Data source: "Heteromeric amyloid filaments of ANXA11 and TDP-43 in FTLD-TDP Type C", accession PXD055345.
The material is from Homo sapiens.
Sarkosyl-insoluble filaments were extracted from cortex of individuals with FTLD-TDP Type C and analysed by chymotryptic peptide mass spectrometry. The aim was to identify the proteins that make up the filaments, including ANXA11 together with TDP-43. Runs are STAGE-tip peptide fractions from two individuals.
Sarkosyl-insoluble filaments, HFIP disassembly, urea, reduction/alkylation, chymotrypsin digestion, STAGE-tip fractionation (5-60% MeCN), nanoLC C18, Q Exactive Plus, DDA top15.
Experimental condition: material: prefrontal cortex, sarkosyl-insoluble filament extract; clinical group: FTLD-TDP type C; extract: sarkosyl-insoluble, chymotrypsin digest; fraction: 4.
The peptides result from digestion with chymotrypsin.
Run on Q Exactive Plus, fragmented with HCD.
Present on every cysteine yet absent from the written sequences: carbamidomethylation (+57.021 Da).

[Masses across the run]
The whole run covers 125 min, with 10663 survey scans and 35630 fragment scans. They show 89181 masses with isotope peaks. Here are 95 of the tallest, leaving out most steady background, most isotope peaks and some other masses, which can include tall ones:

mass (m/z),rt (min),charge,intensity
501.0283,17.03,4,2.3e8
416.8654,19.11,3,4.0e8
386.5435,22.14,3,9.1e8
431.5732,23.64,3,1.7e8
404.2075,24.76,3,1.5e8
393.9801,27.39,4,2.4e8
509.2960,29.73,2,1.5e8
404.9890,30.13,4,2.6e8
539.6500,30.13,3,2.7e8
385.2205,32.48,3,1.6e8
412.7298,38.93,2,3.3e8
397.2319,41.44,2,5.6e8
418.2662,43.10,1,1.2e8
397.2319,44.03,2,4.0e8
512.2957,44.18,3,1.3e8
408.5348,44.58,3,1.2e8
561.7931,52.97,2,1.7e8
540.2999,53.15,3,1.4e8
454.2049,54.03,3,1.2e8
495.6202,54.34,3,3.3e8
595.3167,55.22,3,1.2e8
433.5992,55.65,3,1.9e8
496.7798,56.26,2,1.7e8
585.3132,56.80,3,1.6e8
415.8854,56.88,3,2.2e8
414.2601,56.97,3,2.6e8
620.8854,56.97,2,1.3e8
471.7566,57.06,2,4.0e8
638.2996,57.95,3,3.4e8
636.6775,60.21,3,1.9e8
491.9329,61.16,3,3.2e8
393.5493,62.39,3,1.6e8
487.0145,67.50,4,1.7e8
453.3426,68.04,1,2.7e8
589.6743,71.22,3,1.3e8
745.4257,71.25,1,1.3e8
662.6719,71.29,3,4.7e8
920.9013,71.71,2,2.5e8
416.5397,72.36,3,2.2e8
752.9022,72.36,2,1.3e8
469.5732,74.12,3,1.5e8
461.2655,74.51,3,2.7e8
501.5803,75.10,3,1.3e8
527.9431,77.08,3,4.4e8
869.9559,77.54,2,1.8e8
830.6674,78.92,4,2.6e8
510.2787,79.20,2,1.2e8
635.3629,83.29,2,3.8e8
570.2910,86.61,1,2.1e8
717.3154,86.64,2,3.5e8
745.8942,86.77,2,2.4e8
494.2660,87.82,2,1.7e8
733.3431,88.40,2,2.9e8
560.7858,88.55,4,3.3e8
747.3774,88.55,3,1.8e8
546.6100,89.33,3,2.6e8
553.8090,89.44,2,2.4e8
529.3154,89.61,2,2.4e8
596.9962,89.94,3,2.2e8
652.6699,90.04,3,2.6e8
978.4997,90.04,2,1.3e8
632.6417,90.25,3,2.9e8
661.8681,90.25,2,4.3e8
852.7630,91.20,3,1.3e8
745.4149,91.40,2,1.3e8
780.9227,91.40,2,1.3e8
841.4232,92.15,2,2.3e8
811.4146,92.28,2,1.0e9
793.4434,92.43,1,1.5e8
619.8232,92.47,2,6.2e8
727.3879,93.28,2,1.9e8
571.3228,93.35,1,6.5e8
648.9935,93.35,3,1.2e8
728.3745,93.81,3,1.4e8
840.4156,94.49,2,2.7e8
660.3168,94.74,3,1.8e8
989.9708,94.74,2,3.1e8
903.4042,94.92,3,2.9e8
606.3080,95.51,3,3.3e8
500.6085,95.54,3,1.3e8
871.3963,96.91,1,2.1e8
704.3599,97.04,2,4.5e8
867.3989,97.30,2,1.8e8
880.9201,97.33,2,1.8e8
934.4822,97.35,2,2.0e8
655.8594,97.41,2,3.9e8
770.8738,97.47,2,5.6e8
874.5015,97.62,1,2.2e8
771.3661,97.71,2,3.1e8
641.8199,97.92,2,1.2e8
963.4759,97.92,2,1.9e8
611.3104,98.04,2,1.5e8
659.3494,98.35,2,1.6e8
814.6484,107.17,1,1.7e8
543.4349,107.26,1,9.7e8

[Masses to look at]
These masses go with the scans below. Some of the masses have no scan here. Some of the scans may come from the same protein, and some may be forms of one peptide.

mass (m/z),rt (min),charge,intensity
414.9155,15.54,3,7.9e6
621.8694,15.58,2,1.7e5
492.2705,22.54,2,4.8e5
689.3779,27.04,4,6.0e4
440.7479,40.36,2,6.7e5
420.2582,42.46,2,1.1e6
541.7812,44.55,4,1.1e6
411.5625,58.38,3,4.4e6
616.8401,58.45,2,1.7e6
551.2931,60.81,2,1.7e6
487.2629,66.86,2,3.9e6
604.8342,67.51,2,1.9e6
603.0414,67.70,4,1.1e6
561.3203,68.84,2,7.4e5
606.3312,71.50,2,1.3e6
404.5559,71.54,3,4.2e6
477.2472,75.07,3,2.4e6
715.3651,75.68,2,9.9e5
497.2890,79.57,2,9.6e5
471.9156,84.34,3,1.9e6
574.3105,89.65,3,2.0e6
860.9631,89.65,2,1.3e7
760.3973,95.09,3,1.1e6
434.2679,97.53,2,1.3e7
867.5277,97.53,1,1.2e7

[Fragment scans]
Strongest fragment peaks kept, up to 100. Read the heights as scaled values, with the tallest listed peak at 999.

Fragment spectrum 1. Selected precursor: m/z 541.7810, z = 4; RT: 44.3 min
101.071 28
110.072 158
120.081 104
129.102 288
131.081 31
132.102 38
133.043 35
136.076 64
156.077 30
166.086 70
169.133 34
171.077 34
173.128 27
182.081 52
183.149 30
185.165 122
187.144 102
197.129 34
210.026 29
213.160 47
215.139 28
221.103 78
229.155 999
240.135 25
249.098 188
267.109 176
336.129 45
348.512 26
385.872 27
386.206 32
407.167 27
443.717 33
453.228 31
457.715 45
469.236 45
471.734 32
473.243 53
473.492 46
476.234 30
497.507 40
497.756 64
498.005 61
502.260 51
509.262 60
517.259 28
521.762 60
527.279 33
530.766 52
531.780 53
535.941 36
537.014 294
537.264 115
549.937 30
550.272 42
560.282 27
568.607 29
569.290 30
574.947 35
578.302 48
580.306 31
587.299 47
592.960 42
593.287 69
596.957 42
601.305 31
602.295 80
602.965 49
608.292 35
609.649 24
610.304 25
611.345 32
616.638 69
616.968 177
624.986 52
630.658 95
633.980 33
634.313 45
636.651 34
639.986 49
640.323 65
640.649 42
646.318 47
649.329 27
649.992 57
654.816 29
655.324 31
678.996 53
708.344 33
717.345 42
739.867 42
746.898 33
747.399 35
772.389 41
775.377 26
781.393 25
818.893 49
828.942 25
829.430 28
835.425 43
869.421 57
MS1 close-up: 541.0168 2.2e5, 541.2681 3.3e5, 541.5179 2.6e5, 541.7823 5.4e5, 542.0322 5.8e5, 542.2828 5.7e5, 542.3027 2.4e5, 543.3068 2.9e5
Candidates: {"EHSAKGNAHKIMEKCTLPL": "almost certain, 99%"}
Fragment annotation: imm(H) = 110.072, y1 = 132.102, imm(C(cam)) = 133.043, y2 = 229.155, b2-18 = 249.098, b2 = 267.109, b3-18 = 336.129, b4-18 = 407.167, b9-18^2 = 457.715, b10-18^2 = 521.762, b10^2 = 530.766, b11-18^2 = 578.302, b11^2 = 587.299, b16^3 = 608.292, b6 = 610.304, b13-18^2 = 708.344, b13^2 = 717.345, b14-18^2 = 772.389, b14^2 = 781.393

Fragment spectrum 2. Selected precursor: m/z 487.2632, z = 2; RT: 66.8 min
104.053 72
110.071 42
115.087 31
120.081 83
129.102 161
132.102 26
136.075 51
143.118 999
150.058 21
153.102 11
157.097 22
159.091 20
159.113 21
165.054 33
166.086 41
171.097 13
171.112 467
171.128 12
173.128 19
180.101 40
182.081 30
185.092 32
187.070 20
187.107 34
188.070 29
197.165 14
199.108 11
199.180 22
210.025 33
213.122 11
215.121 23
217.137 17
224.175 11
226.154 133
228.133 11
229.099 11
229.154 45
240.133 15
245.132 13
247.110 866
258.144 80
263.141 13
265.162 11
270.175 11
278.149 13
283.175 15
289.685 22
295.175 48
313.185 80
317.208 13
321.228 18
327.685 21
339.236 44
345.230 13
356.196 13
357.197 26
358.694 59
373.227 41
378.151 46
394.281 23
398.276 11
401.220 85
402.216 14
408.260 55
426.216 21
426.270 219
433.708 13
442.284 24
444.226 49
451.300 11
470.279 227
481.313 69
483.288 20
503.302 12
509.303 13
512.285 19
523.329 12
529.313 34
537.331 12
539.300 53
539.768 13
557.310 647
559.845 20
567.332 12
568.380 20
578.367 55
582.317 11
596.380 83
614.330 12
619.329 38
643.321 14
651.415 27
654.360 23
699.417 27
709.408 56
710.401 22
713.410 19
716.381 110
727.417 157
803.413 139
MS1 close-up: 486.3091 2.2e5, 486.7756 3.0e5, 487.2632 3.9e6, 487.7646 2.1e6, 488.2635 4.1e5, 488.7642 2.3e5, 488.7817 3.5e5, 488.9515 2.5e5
Candidates: {"AVSPKLMPM": "almost certain, 99%"}
Fragment annotation: imm(M) = 104.053, a2 = 143.118, y1 = 150.058, b2-18 = 153.102, int(SP-28) = 157.097, int(VS-28) = 159.113, b2 = 171.112, int(SP) = 185.092, int(VS) = 187.107, int(LM-28) = 217.137, int(PK) = 226.154, y2-18 = 229.099, b3-18 = 240.133, int(LM) = 245.132, y2 = 247.110, b3 = 258.144, b6-18^2 = 289.685, int(SPK-18) = 295.175, int(SPK) = 313.185, int(PKL) = 339.236, y6^2 = 358.694, int(KLM) = 373.227, y3 = 378.151, int(SPKL) = 426.270, int(PKLM) = 470.279, b5 = 483.288, int(PKLMP) = 567.332, a6 = 568.380, b6-18 = 578.367, b6 = 596.380, y5 = 619.329, a7 = 699.417, b7-18 = 709.408, y6 = 716.381, b7 = 727.417, y7 = 803.413

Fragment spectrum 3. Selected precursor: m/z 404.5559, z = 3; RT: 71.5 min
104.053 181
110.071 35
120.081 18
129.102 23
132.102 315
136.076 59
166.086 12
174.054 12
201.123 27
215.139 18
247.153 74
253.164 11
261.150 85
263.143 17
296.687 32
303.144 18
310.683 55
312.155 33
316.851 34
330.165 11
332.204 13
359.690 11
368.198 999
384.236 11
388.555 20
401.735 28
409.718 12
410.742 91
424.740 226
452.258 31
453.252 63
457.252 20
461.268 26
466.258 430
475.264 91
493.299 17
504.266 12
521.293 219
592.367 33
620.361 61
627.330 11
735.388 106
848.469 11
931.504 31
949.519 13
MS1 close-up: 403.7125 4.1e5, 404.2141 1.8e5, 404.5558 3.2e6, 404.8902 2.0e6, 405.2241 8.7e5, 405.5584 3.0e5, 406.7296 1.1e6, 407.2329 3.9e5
Candidates: {"IRGGHVDLTML": "almost certain, 99%"}
Fragment annotation: imm(M) = 104.053, imm(H) = 110.071, y1 = 132.102, int(LT) = 215.139, b2-17 = 253.164, b5^2 = 261.150, y2 = 263.143, b6^2 = 310.683, int(DLT-18) = 312.155, int(DLT) = 330.165, b7^2 = 368.198, b4 = 384.236, b8^2 = 424.740, b9-18^2 = 466.258, b9^2 = 475.264, a5 = 493.299, b5-17 = 504.266, b5 = 521.293, a6 = 592.367, b6 = 620.361, b7 = 735.388, b8 = 848.469, b9-18 = 931.504, b9 = 949.519

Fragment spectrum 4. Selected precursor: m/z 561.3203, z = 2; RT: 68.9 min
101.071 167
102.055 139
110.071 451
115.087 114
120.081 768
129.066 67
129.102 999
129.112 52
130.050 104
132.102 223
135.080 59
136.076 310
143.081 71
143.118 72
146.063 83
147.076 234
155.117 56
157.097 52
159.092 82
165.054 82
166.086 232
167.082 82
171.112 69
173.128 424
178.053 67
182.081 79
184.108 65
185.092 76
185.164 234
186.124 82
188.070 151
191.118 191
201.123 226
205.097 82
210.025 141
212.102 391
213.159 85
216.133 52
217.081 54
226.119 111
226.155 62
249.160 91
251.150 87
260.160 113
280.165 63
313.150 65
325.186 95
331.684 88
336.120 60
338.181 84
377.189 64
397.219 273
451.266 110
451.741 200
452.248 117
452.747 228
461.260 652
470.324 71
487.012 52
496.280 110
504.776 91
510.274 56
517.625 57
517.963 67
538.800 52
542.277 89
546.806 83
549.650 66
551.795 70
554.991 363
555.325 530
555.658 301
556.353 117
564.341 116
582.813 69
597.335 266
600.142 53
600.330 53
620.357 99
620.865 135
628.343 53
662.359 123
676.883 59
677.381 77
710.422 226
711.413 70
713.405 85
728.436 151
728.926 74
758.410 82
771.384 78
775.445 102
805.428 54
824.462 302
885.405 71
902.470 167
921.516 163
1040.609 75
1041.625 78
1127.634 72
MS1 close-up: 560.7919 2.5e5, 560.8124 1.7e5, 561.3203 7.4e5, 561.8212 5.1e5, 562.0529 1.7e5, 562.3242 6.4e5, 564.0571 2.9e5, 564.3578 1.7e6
Candidates: {"ISPNITVHLQ": "almost certain, 99%"}
Fragment annotation: imm(Q) = 101.071, imm(H) = 110.071, y1-18 = 129.066, y1-17 = 130.050, y1 = 147.076, a2 = 173.128, b2 = 201.123, y2 = 260.160, b3-18 = 280.165, int(PNI) = 325.186, int(TVH) = 338.181, y3 = 397.219, int(ITVH) = 451.266, y8-17^2 = 452.747, y8^2 = 461.260, y9^2 = 504.776, y5 = 597.335, int(PNITVH) = 662.359, y6 = 710.422, y7 = 824.462, y8 = 921.516

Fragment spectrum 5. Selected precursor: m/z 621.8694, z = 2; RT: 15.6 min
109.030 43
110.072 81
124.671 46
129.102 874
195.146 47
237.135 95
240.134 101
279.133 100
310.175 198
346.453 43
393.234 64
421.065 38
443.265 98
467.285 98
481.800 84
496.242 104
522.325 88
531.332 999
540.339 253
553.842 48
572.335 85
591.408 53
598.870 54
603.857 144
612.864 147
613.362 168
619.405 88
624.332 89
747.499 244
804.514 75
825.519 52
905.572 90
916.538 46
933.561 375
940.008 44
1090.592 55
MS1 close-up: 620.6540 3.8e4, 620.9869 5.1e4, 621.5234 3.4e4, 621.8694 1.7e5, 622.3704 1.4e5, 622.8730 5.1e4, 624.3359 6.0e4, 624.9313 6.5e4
Candidates: {"VHRLIKGEKY": "almost certain, 99%"}
Fragment annotation: imm(H) = 110.072, b2 = 237.135, y2 = 310.175, b3 = 393.234, b8^2 = 467.285, y4 = 496.242, b9-18^2 = 522.325, b9^2 = 531.332, y9^2 = 572.335, a5 = 591.408, p-18^2 = 612.864, p-17^2 = 613.362, b5 = 619.405, y5 = 624.332, b6 = 747.499, b7 = 804.514, a8 = 905.572, b8-17 = 916.538, b8 = 933.561

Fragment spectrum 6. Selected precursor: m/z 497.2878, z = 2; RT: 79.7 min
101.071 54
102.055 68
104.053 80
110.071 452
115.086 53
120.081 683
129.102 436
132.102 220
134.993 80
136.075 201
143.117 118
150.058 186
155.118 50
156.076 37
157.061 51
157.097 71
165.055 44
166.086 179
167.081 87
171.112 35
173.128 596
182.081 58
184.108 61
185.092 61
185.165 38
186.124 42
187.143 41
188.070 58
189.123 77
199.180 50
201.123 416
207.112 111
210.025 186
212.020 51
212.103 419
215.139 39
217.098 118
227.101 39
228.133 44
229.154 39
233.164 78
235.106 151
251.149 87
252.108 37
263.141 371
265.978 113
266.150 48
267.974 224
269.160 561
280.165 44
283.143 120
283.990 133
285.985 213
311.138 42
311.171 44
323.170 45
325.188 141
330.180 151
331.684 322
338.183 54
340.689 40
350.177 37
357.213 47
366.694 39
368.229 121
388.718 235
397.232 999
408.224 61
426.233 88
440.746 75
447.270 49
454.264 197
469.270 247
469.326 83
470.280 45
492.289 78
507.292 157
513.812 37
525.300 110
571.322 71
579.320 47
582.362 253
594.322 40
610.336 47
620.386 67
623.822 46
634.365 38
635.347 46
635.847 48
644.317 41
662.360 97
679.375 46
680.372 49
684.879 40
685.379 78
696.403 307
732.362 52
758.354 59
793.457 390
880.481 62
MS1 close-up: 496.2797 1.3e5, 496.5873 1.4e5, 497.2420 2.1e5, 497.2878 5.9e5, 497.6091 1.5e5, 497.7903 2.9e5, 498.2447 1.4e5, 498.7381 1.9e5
Relative to scan 4, the neutral mass is about 128.06 Da lighter. The peaks in common include scan 4's b2. Moved by the same mass, divided by the ion's charge: that scan's y3 to 269.160 (y2 here), y6 to 582.362 (y5 here), y7 to 696.403 (y6 here), y8 to 793.457 (y7 here), y8^2 to 397.232 (y7^2 here).
Candidates: {"ISPNITVHL": "almost certain, 99%"}
Fragment annotation: imm(H) = 110.071, y1 = 132.102, a2 = 173.128, b2 = 201.123, y2-18 = 251.149, y2 = 269.160, b3-18 = 280.165, int(PNI) = 325.188, int(TVH) = 338.183, y3 = 368.229, y7-17^2 = 388.718, y7^2 = 397.232, int(PNIT) = 426.233, y8^2 = 440.746, b5-18 = 507.292, b5 = 525.300, y5 = 582.362, int(PNITVH) = 662.360, y6-17 = 679.375, y6 = 696.403, y7 = 793.457, y8 = 880.481

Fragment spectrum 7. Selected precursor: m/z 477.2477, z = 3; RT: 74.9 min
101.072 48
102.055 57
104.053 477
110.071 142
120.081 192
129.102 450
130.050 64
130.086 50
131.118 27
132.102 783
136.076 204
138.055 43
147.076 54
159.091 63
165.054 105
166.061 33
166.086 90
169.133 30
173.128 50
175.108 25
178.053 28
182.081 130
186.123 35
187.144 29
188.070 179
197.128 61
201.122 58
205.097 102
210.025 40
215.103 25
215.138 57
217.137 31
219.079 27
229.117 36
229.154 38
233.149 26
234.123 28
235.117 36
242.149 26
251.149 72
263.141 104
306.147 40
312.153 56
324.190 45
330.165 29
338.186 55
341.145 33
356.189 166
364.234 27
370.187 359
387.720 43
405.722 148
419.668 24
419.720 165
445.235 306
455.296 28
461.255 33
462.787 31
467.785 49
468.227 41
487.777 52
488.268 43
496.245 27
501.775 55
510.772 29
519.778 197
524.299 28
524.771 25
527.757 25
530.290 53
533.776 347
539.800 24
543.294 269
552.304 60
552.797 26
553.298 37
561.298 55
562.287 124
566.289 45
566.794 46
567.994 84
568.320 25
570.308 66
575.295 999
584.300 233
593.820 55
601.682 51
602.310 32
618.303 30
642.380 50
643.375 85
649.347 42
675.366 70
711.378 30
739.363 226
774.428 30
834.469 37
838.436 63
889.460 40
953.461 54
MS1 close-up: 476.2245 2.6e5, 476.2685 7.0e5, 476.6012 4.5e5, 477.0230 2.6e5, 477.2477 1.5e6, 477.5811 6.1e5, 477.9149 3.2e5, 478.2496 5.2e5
Against scan 3, this peptide measures about 218.08 Da heavier. Shared peaks include scan 3's y1 and y2. Moved by the same mass, divided by the ion's charge: scan 3's b4 to 602.310 (b6 here), b5 to 739.363 (b7 here), b5^2 to 370.187 (b7^2 here), b6 to 838.436 (b8 here), b6^2 to 419.720 (b8^2 here).
Candidates: {"AM(ox)IRGGHVDLTML": "almost certain, 99%"}
Fragment annotation: imm(M) = 104.053, imm(H) = 110.071, y1 = 132.102, int(LT-28) = 187.144, int(LT-18) = 197.128, int(DL-28) = 201.122, int(VD) = 215.103, int(LT) = 215.138, b2 = 219.079, int(DL) = 229.117, y2 = 263.141, int(DLT-18) = 312.153, int(DLT) = 330.165, b7^2 = 370.187, b8^2 = 419.720, b9-18^2 = 468.227, b4 = 488.268, b10-18^2 = 524.771, b10^2 = 533.776, b11-18^2 = 575.295, b11^2 = 584.300, b6 = 602.310, b7-64 = 675.366, b7 = 739.363, b8 = 838.436, b9-64 = 889.460, b9 = 953.461

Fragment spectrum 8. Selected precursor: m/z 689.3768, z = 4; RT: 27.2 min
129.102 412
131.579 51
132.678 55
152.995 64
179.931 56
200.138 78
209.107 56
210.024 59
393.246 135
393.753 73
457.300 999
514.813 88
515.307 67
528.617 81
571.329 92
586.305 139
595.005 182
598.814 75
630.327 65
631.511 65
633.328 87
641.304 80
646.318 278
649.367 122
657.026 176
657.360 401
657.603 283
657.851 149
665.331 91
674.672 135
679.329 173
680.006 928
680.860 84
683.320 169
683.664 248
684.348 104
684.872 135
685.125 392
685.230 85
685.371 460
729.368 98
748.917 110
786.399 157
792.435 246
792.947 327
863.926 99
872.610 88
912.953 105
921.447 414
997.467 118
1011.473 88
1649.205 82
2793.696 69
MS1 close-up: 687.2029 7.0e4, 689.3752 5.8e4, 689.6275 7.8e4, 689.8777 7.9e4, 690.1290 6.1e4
Candidates: {"SIRKEGDGEAKSAKPGDDVRERIIK": "highly likely, 90%"}
Fragment annotation: y1-18 = 129.102, y7^2 = 457.300, y8^2 = 514.813, y15^3 = 571.329, b11^2 = 586.305, y16^3 = 595.005, y11^2 = 649.367, y18^3 = 657.026, y18^3 iso1 = 657.360, b13^2 = 665.331, p-18^4 = 684.872, p-17^4 = 685.125, p-17^4 iso1 = 685.371, b14^2 = 729.368, y13^2 = 748.917, b7 = 786.399, y14^2 = 792.435, b17^2 = 863.926, b18-17^2 = 912.953, b18^2 = 921.447

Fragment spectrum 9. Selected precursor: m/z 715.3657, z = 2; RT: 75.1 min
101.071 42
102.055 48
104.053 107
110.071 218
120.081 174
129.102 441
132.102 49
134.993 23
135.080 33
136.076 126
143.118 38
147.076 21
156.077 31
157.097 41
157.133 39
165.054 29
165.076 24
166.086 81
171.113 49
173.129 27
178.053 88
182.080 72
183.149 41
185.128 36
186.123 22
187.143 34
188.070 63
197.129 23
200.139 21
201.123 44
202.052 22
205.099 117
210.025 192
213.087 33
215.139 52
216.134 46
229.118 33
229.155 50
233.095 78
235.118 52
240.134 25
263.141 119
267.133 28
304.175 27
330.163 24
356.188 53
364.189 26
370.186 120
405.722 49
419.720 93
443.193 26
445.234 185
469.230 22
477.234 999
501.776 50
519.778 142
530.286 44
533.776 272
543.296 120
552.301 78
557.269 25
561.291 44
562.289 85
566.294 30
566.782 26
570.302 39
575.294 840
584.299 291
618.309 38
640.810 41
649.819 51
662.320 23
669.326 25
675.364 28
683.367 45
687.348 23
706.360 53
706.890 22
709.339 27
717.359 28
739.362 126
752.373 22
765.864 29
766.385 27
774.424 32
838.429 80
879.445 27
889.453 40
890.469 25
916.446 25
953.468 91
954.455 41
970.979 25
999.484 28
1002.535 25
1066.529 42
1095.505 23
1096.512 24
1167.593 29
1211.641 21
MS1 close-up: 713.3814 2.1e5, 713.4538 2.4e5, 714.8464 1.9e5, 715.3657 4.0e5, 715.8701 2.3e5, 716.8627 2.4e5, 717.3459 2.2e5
Same neutral mass as scan 7, in a different charge state and at about the same time. Shared peaks include that scan's b7^2, b8, b8^2, b9, b10^2, b11^2, y1 and y2.
Candidates: {"AM(ox)IRGGHVDLTML": "almost certain, 99%"}
Fragment annotation: imm(M) = 104.053, imm(H) = 110.071, y1 = 132.102, int(LT-28) = 187.143, int(LT-18) = 197.129, int(DL-28) = 201.123, int(TM-28) = 205.099, int(LT) = 215.139, int(DL) = 229.118, int(TM) = 233.095, y2 = 263.141, int(DLT) = 330.163, y3 = 364.189, b7^2 = 370.186, b8^2 = 419.720, b9^2 = 477.234, b10^2 = 533.776, b11-18^2 = 575.294, b11^2 = 584.299, b12-18^2 = 640.810, b12^2 = 649.819, b7-64 = 675.364, p-64^2 = 683.367, p-18^2 = 706.360, b7 = 739.362, b8 = 838.429, b9 = 953.468, b11 = 1167.593, y11 = 1211.641

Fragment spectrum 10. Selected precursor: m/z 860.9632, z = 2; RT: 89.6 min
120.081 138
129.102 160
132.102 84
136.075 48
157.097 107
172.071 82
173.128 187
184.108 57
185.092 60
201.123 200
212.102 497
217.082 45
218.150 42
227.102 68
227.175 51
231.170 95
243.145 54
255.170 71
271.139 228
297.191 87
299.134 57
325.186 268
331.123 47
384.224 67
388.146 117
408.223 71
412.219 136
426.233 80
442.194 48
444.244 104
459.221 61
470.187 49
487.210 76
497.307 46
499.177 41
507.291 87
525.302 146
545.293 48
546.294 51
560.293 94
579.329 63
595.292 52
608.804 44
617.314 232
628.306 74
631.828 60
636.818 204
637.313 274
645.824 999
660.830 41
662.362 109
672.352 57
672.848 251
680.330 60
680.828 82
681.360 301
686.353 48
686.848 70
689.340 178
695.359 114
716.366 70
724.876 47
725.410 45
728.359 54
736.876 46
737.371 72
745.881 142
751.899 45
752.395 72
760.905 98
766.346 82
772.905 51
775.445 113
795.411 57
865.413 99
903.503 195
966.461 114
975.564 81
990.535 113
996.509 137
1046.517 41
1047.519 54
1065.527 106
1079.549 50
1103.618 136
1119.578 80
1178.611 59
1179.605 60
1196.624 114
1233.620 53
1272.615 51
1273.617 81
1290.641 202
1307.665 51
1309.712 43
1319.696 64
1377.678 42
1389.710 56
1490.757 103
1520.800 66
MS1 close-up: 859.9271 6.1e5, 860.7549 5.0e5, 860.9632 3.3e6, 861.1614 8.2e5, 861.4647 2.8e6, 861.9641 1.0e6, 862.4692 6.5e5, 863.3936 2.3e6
Against scan 4, the neutral mass is about 599.29 Da heavier. Shared peaks include scan 4's b2. Moved by the same mass, divided by the ion's charge: that scan's y3 to 996.509 (y9 here), y5 to 1196.624 (y11 here), y6 to 1309.712 (y12 here), y8 to 1520.800 (y14 here), y8^2 to 760.905 (y14^2 here).
Candidates: {"ISPNITVHLQSENGVL": "almost certain, 99%"}
Fragment annotation: y1 = 132.102, a2 = 173.128, b2 = 201.123, y2 = 231.170, int(NGV) = 271.139, int(SPN) = 299.134, int(PNI) = 325.186, int(SEN) = 331.123, y4-18 = 384.224, int(SENG) = 388.146, b4 = 412.219, int(PNIT) = 426.233, a5 = 497.307, b5-18 = 507.291, b5 = 525.302, int(PNITVH) = 662.362, y7-18 = 728.359, b14-18^2 = 736.876, b14-17^2 = 737.371, b14^2 = 745.881, y14-18^2 = 751.899, y14-17^2 = 752.395, y14^2 = 760.905, b15^2 = 795.411, b9 = 975.564, y9 = 996.509, b10 = 1103.618, y11-18 = 1178.611, y11-17 = 1179.605, y11 = 1196.624, y12 = 1309.712, b12 = 1319.696, b14 = 1490.757, y14 = 1520.800

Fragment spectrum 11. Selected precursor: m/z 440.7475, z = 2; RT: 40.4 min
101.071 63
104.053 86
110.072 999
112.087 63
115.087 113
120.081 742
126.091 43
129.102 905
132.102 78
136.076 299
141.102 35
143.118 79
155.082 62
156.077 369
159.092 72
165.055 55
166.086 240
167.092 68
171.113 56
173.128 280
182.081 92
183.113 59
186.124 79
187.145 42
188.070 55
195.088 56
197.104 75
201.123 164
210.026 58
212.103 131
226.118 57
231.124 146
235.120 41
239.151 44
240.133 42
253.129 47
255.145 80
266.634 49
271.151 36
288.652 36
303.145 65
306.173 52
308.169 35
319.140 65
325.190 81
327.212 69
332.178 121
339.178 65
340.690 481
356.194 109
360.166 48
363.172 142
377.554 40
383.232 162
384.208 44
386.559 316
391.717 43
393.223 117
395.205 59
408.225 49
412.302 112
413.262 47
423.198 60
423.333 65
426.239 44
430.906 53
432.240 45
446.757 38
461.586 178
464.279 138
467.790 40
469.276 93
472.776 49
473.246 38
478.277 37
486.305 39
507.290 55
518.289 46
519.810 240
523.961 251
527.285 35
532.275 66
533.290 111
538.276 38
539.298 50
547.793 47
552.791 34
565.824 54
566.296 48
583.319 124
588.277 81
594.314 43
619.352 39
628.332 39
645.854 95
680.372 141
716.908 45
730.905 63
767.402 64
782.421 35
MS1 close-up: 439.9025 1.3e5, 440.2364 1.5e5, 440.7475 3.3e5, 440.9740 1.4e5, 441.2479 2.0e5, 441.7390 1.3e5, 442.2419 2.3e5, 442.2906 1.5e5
Against scan 6, this peptide measures about 113.08 Da lighter. Shared peaks include scan 6's b2. Shifted by that mass: scan 6's y2 to 156.077 (y1 here), y3 to 255.145 (y2 here), y5 to 469.276 (y4 here), y6 to 583.319 (y5 here), y7 to 680.372 (y6 here).
Candidates: {"ISPNITVH": "almost certain, 99%"}
Fragment annotation: imm(H) = 110.072, y1 = 156.077, a2 = 173.128, b2-18 = 183.113, b2 = 201.123, y2 = 255.145, y6-17^2 = 332.178, y6^2 = 340.690, y3 = 356.194, y7^2 = 384.208, y4 = 469.276, b5-18 = 507.290, y5-17 = 566.296, y5 = 583.319, y6 = 680.372, y7 = 767.402

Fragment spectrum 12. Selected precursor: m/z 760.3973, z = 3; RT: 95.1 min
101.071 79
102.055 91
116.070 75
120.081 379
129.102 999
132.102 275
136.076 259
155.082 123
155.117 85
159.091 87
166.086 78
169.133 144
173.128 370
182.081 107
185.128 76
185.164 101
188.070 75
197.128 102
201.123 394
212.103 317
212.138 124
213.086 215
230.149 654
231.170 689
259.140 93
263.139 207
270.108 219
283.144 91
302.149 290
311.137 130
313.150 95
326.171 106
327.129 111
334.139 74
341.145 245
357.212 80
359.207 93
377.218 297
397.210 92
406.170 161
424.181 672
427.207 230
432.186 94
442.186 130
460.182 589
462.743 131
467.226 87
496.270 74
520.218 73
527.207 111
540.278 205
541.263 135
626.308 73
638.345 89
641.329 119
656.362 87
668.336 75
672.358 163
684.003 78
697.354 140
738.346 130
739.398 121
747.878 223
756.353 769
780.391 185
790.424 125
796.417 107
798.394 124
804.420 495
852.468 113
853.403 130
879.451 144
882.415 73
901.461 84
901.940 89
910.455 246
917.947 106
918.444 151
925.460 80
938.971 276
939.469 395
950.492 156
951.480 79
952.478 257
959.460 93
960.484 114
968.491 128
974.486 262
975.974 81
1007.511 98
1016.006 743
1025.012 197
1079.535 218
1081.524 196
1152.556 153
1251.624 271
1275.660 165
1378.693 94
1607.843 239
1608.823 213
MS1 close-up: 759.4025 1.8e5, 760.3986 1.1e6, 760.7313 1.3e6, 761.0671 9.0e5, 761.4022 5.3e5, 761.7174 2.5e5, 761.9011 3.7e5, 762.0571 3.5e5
Candidates: {"TKFYTDPVEAVKDIPDGATVL": "almost certain, 99%"}
Fragment annotation: imm(E) = 102.055, imm(F) = 120.081, y1 = 132.102, imm(Y) = 136.076, int(PV-28) = 169.133, int(TV-28) = 173.128, int(PV) = 197.128, int(TV) = 201.123, b2-18 = 212.138, int(DP) = 213.086, b2 = 230.149, y2 = 231.170, int(PDG) = 270.108, int(FY-28) = 283.144, int(FY) = 311.137, int(PVE) = 326.171, int(PDGA) = 341.145, int(KDI) = 357.212, b3-18 = 359.207, b3 = 377.218, int(PVEA) = 397.210, b7^2 = 427.207, b4 = 540.278, b9^2 = 541.263, b5 = 641.329, y7 = 672.358, b6-18 = 738.346, b13^2 = 747.878, b6 = 756.353, b14^2 = 804.420, b7 = 853.403, b16-18^2 = 901.461, b16-17^2 = 901.940, b16^2 = 910.455, b17^2 = 938.971, b17^2 iso1 = 939.469, b8 = 952.478, b18^2 = 974.486, b19-18^2 = 1016.006, b19^2 = 1025.012, b9 = 1081.524, b10 = 1152.556, b11 = 1251.624, b14 = 1607.843

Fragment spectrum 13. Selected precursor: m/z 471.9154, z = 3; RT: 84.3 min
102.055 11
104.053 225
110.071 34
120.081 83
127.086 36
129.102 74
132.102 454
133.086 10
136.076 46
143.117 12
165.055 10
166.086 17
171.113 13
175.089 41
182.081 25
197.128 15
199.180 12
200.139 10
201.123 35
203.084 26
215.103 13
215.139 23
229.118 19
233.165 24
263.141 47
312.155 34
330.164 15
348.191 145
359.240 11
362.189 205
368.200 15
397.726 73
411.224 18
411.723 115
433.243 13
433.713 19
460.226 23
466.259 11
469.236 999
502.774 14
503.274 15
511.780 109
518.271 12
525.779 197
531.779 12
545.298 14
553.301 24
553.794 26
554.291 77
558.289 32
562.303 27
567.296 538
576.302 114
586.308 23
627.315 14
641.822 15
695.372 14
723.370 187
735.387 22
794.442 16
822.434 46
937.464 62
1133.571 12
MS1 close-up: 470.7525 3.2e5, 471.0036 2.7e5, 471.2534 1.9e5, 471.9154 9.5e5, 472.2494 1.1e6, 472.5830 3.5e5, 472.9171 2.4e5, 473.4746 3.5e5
Relative to scan 9, the neutral mass is about 15.99 Da lighter. Recurring here: that scan's y1 and y2. Shifted by that mass, divided by the ion's charge: scan 9's b7 to 723.370, b7^2 to 362.189, b8 to 822.434, b8^2 to 411.723, b9 to 937.464.
Candidates: {"AMIRGGHVDLTML": "almost certain, 99%"}
Fragment annotation: imm(M) = 104.053, imm(H) = 110.071, y1 = 132.102, a2 = 175.089, int(LT-18) = 197.128, int(DL-28) = 201.123, b2 = 203.084, int(VD) = 215.103, int(LT) = 215.139, int(DL) = 229.118, y2 = 263.141, int(DLT-18) = 312.155, int(DLT) = 330.164, b7^2 = 362.189, b8^2 = 411.723, b9-18^2 = 460.226, b9^2 = 469.236, b10^2 = 525.779, b11-18^2 = 567.296, b11^2 = 576.302, b6 = 586.308, b12^2 = 641.822, a7 = 695.372, b7 = 723.370, a8 = 794.442, b8 = 822.434, b9 = 937.464

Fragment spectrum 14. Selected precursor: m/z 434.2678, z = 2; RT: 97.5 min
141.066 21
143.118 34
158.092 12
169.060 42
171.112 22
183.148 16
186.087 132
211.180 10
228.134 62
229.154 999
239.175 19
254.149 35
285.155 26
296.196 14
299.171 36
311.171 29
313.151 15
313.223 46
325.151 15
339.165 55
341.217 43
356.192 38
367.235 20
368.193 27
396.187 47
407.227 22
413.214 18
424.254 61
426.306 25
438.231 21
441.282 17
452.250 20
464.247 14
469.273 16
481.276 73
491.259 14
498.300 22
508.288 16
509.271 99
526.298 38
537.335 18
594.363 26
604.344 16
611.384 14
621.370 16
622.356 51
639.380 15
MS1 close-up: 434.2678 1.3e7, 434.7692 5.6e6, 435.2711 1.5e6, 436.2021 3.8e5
Candidates: {"ANLGIGIPL": "highly likely, 90%"}
Fragment annotation: int(LG-28) = 143.118, a2 = 158.092, b2-17 = 169.060, int(LG) = 171.112, b2 = 186.087, int(NL) = 228.134, y2 = 229.154, int(NLG) = 285.155, b3 = 299.171, b4-17 = 339.165, int(LGIG) = 341.217, b4 = 356.192, a5 = 441.282, b5-17 = 452.250, b5 = 469.273, a6 = 498.300, b6-18 = 508.288, b6-17 = 509.271, b6 = 526.298, a7 = 611.384, b7-18 = 621.370, b7-17 = 622.356, b7 = 639.380

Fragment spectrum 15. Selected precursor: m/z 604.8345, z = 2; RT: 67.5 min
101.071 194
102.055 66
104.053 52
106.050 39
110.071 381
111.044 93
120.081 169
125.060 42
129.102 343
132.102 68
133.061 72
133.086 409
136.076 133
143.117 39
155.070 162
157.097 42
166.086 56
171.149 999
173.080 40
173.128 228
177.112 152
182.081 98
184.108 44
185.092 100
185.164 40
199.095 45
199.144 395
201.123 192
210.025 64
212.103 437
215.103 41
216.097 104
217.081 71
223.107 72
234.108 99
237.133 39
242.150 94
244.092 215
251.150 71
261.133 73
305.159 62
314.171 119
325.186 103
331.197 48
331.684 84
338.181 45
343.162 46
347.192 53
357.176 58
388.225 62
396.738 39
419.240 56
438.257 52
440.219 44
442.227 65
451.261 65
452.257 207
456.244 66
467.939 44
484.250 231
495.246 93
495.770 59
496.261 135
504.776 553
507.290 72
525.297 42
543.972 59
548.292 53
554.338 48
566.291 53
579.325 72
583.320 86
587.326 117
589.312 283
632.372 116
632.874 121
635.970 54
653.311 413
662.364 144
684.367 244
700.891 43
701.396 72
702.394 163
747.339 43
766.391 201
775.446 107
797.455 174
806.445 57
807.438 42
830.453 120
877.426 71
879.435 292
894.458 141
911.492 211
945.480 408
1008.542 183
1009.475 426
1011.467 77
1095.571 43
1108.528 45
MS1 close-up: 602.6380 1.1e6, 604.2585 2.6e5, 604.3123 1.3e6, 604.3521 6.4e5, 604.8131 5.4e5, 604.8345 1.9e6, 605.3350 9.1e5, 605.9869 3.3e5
Against scan 4, the neutral mass is about 87.03 Da heavier. The peaks in common include scan 4's b2. Shifted by that mass: that scan's y1 to 234.108 (y2 here), y2 to 347.192 (y3 here), y3 to 484.250 (y4 here), y5 to 684.367 (y6 here), y6 to 797.455 (y7 here).
Candidates: {"ISPNITVHLQS": "almost certain, 99%"}
Fragment annotation: imm(Q) = 101.071, y1 = 106.050, imm(H) = 110.071, a2 = 173.128, b2 = 201.123, y2-18 = 216.097, y2-17 = 217.081, y2 = 234.108, int(PNI) = 325.186, int(TVH) = 338.181, y3 = 347.192, y8^2 = 456.244, y4 = 484.250, y9-18^2 = 495.770, y9-17^2 = 496.261, y9^2 = 504.776, b5-18 = 507.290, b5 = 525.297, y10^2 = 548.292, y5-17 = 566.291, y5 = 583.320, int(PNITVH) = 662.364, y6 = 684.367, y7 = 797.455, y8-17 = 894.458, y8 = 911.492, y9 = 1008.542, y10 = 1095.571

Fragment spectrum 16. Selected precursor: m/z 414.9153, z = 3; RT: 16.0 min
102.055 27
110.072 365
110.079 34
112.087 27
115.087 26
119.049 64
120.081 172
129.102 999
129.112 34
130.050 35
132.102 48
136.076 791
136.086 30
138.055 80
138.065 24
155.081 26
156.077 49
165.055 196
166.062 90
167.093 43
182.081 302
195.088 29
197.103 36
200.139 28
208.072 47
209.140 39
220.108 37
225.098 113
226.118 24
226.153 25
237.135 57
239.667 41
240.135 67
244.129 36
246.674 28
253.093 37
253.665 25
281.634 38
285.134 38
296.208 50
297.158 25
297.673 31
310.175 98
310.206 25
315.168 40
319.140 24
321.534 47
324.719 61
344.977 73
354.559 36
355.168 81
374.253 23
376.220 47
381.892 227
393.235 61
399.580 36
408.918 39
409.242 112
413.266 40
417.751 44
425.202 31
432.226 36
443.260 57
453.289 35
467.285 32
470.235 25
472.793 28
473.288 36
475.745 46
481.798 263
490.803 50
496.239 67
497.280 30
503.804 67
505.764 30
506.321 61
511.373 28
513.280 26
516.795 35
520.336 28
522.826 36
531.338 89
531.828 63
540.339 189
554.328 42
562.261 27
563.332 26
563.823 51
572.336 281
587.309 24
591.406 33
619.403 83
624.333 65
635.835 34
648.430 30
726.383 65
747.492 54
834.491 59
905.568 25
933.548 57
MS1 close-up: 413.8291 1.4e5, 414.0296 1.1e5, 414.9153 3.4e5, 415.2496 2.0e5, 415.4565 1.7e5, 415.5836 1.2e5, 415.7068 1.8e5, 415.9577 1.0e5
Same neutral mass as scan 5, at another charge and at about the same time. Shared peaks include that scan's b6, b8, b8^2, b9^2, y2, y4, y5 and y9^2.
Candidates: {"VHRLIKGEKY": "almost certain, 99%"}
Fragment annotation: imm(E) = 102.055, imm(H) = 110.072, imm(R-17) = 112.087, imm(R) = 129.112, imm(Y) = 136.076, y1 = 182.081, a2 = 209.140, b2 = 237.135, b4^2 = 253.665, int(KGE-18) = 297.158, y2 = 310.175, b5^2 = 310.206, int(KGE) = 315.168, b6^2 = 374.253, y9^3 = 381.892, b3 = 393.235, p-18^3 = 408.918, p-17^3 = 409.242, int(KGEK) = 443.260, b8^2 = 467.285, y4 = 496.239, y8^2 = 503.804, b4 = 506.321, int(RLIK) = 511.373, int(HRLI) = 520.336, b9-17^2 = 522.826, b9^2 = 531.338, y9-18^2 = 563.332, y9-17^2 = 563.823, y9^2 = 572.336, a5 = 591.406, b5 = 619.403, y5 = 624.333, b6 = 747.492, a8 = 905.568, b8 = 933.548

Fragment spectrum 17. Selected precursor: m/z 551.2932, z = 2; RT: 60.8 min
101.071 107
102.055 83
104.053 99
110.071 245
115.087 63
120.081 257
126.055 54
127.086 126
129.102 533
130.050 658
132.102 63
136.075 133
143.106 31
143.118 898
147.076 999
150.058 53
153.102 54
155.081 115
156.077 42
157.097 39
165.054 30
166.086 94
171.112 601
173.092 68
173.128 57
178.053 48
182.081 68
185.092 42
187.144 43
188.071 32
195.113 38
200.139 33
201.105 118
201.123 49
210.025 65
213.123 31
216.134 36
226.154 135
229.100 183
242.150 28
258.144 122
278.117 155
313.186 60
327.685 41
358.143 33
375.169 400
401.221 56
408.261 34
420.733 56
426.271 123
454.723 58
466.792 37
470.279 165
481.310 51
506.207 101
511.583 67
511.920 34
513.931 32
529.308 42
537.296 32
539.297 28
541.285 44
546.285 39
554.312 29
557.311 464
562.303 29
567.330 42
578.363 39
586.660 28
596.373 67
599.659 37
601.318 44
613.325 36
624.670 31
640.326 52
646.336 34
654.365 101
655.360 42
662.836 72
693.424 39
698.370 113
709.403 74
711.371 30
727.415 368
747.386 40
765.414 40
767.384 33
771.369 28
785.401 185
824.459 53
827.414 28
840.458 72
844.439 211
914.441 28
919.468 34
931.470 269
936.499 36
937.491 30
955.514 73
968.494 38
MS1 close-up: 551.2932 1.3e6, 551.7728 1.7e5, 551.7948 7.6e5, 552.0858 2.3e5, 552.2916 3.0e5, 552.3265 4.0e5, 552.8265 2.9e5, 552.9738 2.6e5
Relative to scan 2, the neutral mass is about 128.06 Da heavier. Shared peaks include scan 2's b2, b3, b6 and b7. Shifted by that mass: scan 2's y1 to 278.117 (y2 here), y2 to 375.169 (y3 here), y3 to 506.207 (y4 here), y5 to 747.386 (y6 here), y6 to 844.439 (y7 here).
Candidates: {"AVSPKLMPMQ": "almost certain, 99%"}
Fragment annotation: imm(Q) = 101.071, imm(M) = 104.053, y1-17 = 130.050, a2 = 143.118, y1 = 147.076, b2-18 = 153.102, int(SP-28) = 157.097, b2 = 171.112, int(SP) = 185.092, int(MP-28) = 201.105, int(PK) = 226.154, int(MP) = 229.100, b5^2 = 242.150, b3 = 258.144, y2 = 278.117, int(SPK) = 313.186, y3-17 = 358.143, y3 = 375.169, int(SPKL) = 426.271, int(PKLM) = 470.279, y4 = 506.207, int(PKLMP) = 567.330, b6-18 = 578.363, b6 = 596.373, int(PKLMPM) = 698.370, b7-18 = 709.403, b7 = 727.415, y6 = 747.386, b8 = 824.459, y7-17 = 827.414, y7 = 844.439, y8-17 = 914.441, y8 = 931.470, b9-18 = 937.491, b9 = 955.514

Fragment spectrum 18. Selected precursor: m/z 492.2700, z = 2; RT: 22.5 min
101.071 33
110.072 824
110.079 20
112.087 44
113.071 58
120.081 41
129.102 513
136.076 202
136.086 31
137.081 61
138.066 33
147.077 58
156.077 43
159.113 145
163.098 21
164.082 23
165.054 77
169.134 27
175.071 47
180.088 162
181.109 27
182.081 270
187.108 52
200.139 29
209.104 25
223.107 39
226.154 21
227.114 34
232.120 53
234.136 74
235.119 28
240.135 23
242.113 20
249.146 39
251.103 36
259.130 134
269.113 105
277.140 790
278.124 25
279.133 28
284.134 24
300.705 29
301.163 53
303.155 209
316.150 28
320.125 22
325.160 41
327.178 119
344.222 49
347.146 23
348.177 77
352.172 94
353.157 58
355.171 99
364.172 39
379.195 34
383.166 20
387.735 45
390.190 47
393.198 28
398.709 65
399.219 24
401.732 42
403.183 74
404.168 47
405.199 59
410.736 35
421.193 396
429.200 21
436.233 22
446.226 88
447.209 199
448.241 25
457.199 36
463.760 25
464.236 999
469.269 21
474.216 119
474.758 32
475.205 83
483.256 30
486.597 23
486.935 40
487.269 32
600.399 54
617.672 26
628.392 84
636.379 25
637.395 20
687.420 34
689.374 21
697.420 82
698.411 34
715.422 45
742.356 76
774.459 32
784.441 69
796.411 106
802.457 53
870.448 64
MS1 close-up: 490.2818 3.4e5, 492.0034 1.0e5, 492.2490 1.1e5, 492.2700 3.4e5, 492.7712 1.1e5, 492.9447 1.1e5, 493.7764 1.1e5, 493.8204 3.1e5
Candidates: {"IKRMVSSY": "highly likely, 85%"}
Fragment annotation: imm(R-17) = 112.087, imm(Y) = 136.076, y1 = 182.081, y2-18 = 251.103, y2 = 269.113, b7^2 = 401.732, p-18^2 = 483.256, a5 = 600.399, b5 = 628.392, b6-18 = 697.420, b6-17 = 698.411, b6 = 715.422, y6 = 742.356, a7 = 774.459, b7-18 = 784.441, b7 = 802.457, y7 = 870.448

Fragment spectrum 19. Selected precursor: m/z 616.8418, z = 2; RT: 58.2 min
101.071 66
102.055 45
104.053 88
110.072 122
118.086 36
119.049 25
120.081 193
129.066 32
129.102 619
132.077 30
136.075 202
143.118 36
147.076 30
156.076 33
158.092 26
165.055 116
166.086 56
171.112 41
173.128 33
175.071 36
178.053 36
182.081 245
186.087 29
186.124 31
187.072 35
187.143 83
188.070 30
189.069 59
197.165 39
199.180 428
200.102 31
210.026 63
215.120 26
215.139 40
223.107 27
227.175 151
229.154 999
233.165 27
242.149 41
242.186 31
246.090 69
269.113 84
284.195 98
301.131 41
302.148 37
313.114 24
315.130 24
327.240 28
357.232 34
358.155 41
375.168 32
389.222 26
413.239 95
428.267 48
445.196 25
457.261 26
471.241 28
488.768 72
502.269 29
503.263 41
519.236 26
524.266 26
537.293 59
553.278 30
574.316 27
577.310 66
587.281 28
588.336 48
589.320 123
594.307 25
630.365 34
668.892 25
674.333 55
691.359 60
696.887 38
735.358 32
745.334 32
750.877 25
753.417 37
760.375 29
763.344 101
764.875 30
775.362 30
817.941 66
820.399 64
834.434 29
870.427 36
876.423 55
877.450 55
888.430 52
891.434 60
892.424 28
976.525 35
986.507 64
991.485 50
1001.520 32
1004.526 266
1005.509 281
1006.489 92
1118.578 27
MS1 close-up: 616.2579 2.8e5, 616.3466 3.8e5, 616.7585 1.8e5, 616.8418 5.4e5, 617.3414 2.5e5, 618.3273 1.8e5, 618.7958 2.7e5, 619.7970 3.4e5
Candidates: {"KIMEKCTLPL": "almost certain, 98%"}
Fragment annotation: imm(E) = 102.055, imm(M) = 104.053, y2 = 229.154, b2 = 242.186, int(CTL) = 375.168, b4 = 502.269, int(KCTL) = 503.263, b5 = 630.365, b7 = 891.434, a8 = 976.525, b8-18 = 986.507, b8 = 1004.526

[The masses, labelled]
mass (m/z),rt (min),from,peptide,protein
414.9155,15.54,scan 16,VHRLIKGEKY,OXCT1
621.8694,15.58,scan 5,VHRLIKGEKY,OXCT1
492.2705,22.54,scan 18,IKRMVSSY,OXCT1
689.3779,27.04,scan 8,SIRKEGDGEAKSAKPGDDVRERIIK,OXCT1
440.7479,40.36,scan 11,ISPNITVH,OXCT1
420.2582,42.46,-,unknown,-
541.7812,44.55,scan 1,EHSAKGNAHKIMEKCTLPL,OXCT1
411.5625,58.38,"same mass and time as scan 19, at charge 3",KIMEKCTLPL,OXCT1
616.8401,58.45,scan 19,KIMEKCTLPL,OXCT1
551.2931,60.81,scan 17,AVSPKLMPMQ,OXCT1
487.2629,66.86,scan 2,AVSPKLMPM,OXCT1
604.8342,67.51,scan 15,ISPNITVHLQS,OXCT1
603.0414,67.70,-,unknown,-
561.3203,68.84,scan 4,ISPNITVHLQ,OXCT1
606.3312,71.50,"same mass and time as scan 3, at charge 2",IRGGHVDLTML,OXCT1
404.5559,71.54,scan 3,IRGGHVDLTML,OXCT1
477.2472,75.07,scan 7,AM(ox)IRGGHVDLTML,OXCT1
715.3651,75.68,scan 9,AM(ox)IRGGHVDLTML,OXCT1
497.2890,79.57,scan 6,ISPNITVHL,OXCT1
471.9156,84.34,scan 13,AMIRGGHVDLTML,OXCT1
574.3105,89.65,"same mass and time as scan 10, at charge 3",ISPNITVHLQSENGVL,OXCT1
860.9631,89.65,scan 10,ISPNITVHLQSENGVL,OXCT1
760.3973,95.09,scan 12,TKFYTDPVEAVKDIPDGATVL,OXCT1
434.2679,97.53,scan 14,ANLGIGIPL,OXCT1 (or a close relative)
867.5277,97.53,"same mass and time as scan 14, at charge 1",ANLGIGIPL,OXCT1 (or a close relative)

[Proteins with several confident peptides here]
- Scans 1, 2, 3, 4, 5, 6, 7, 8, 9, 10, 11, 12, 13, 14, 15, 16, 17, 18 and 19: 16 peptides of Succinyl-CoA:3-ketoacid coenzyme A transferase 1, mitochondrial (OXCT1, P55809). These scans cover residues 40-60, 108-115, 266-275, 283-307, 319-327, 333-348, 387-399, 442-460 and 507-516 of its 520 residues. 1 of the peptides could also come from a close relative.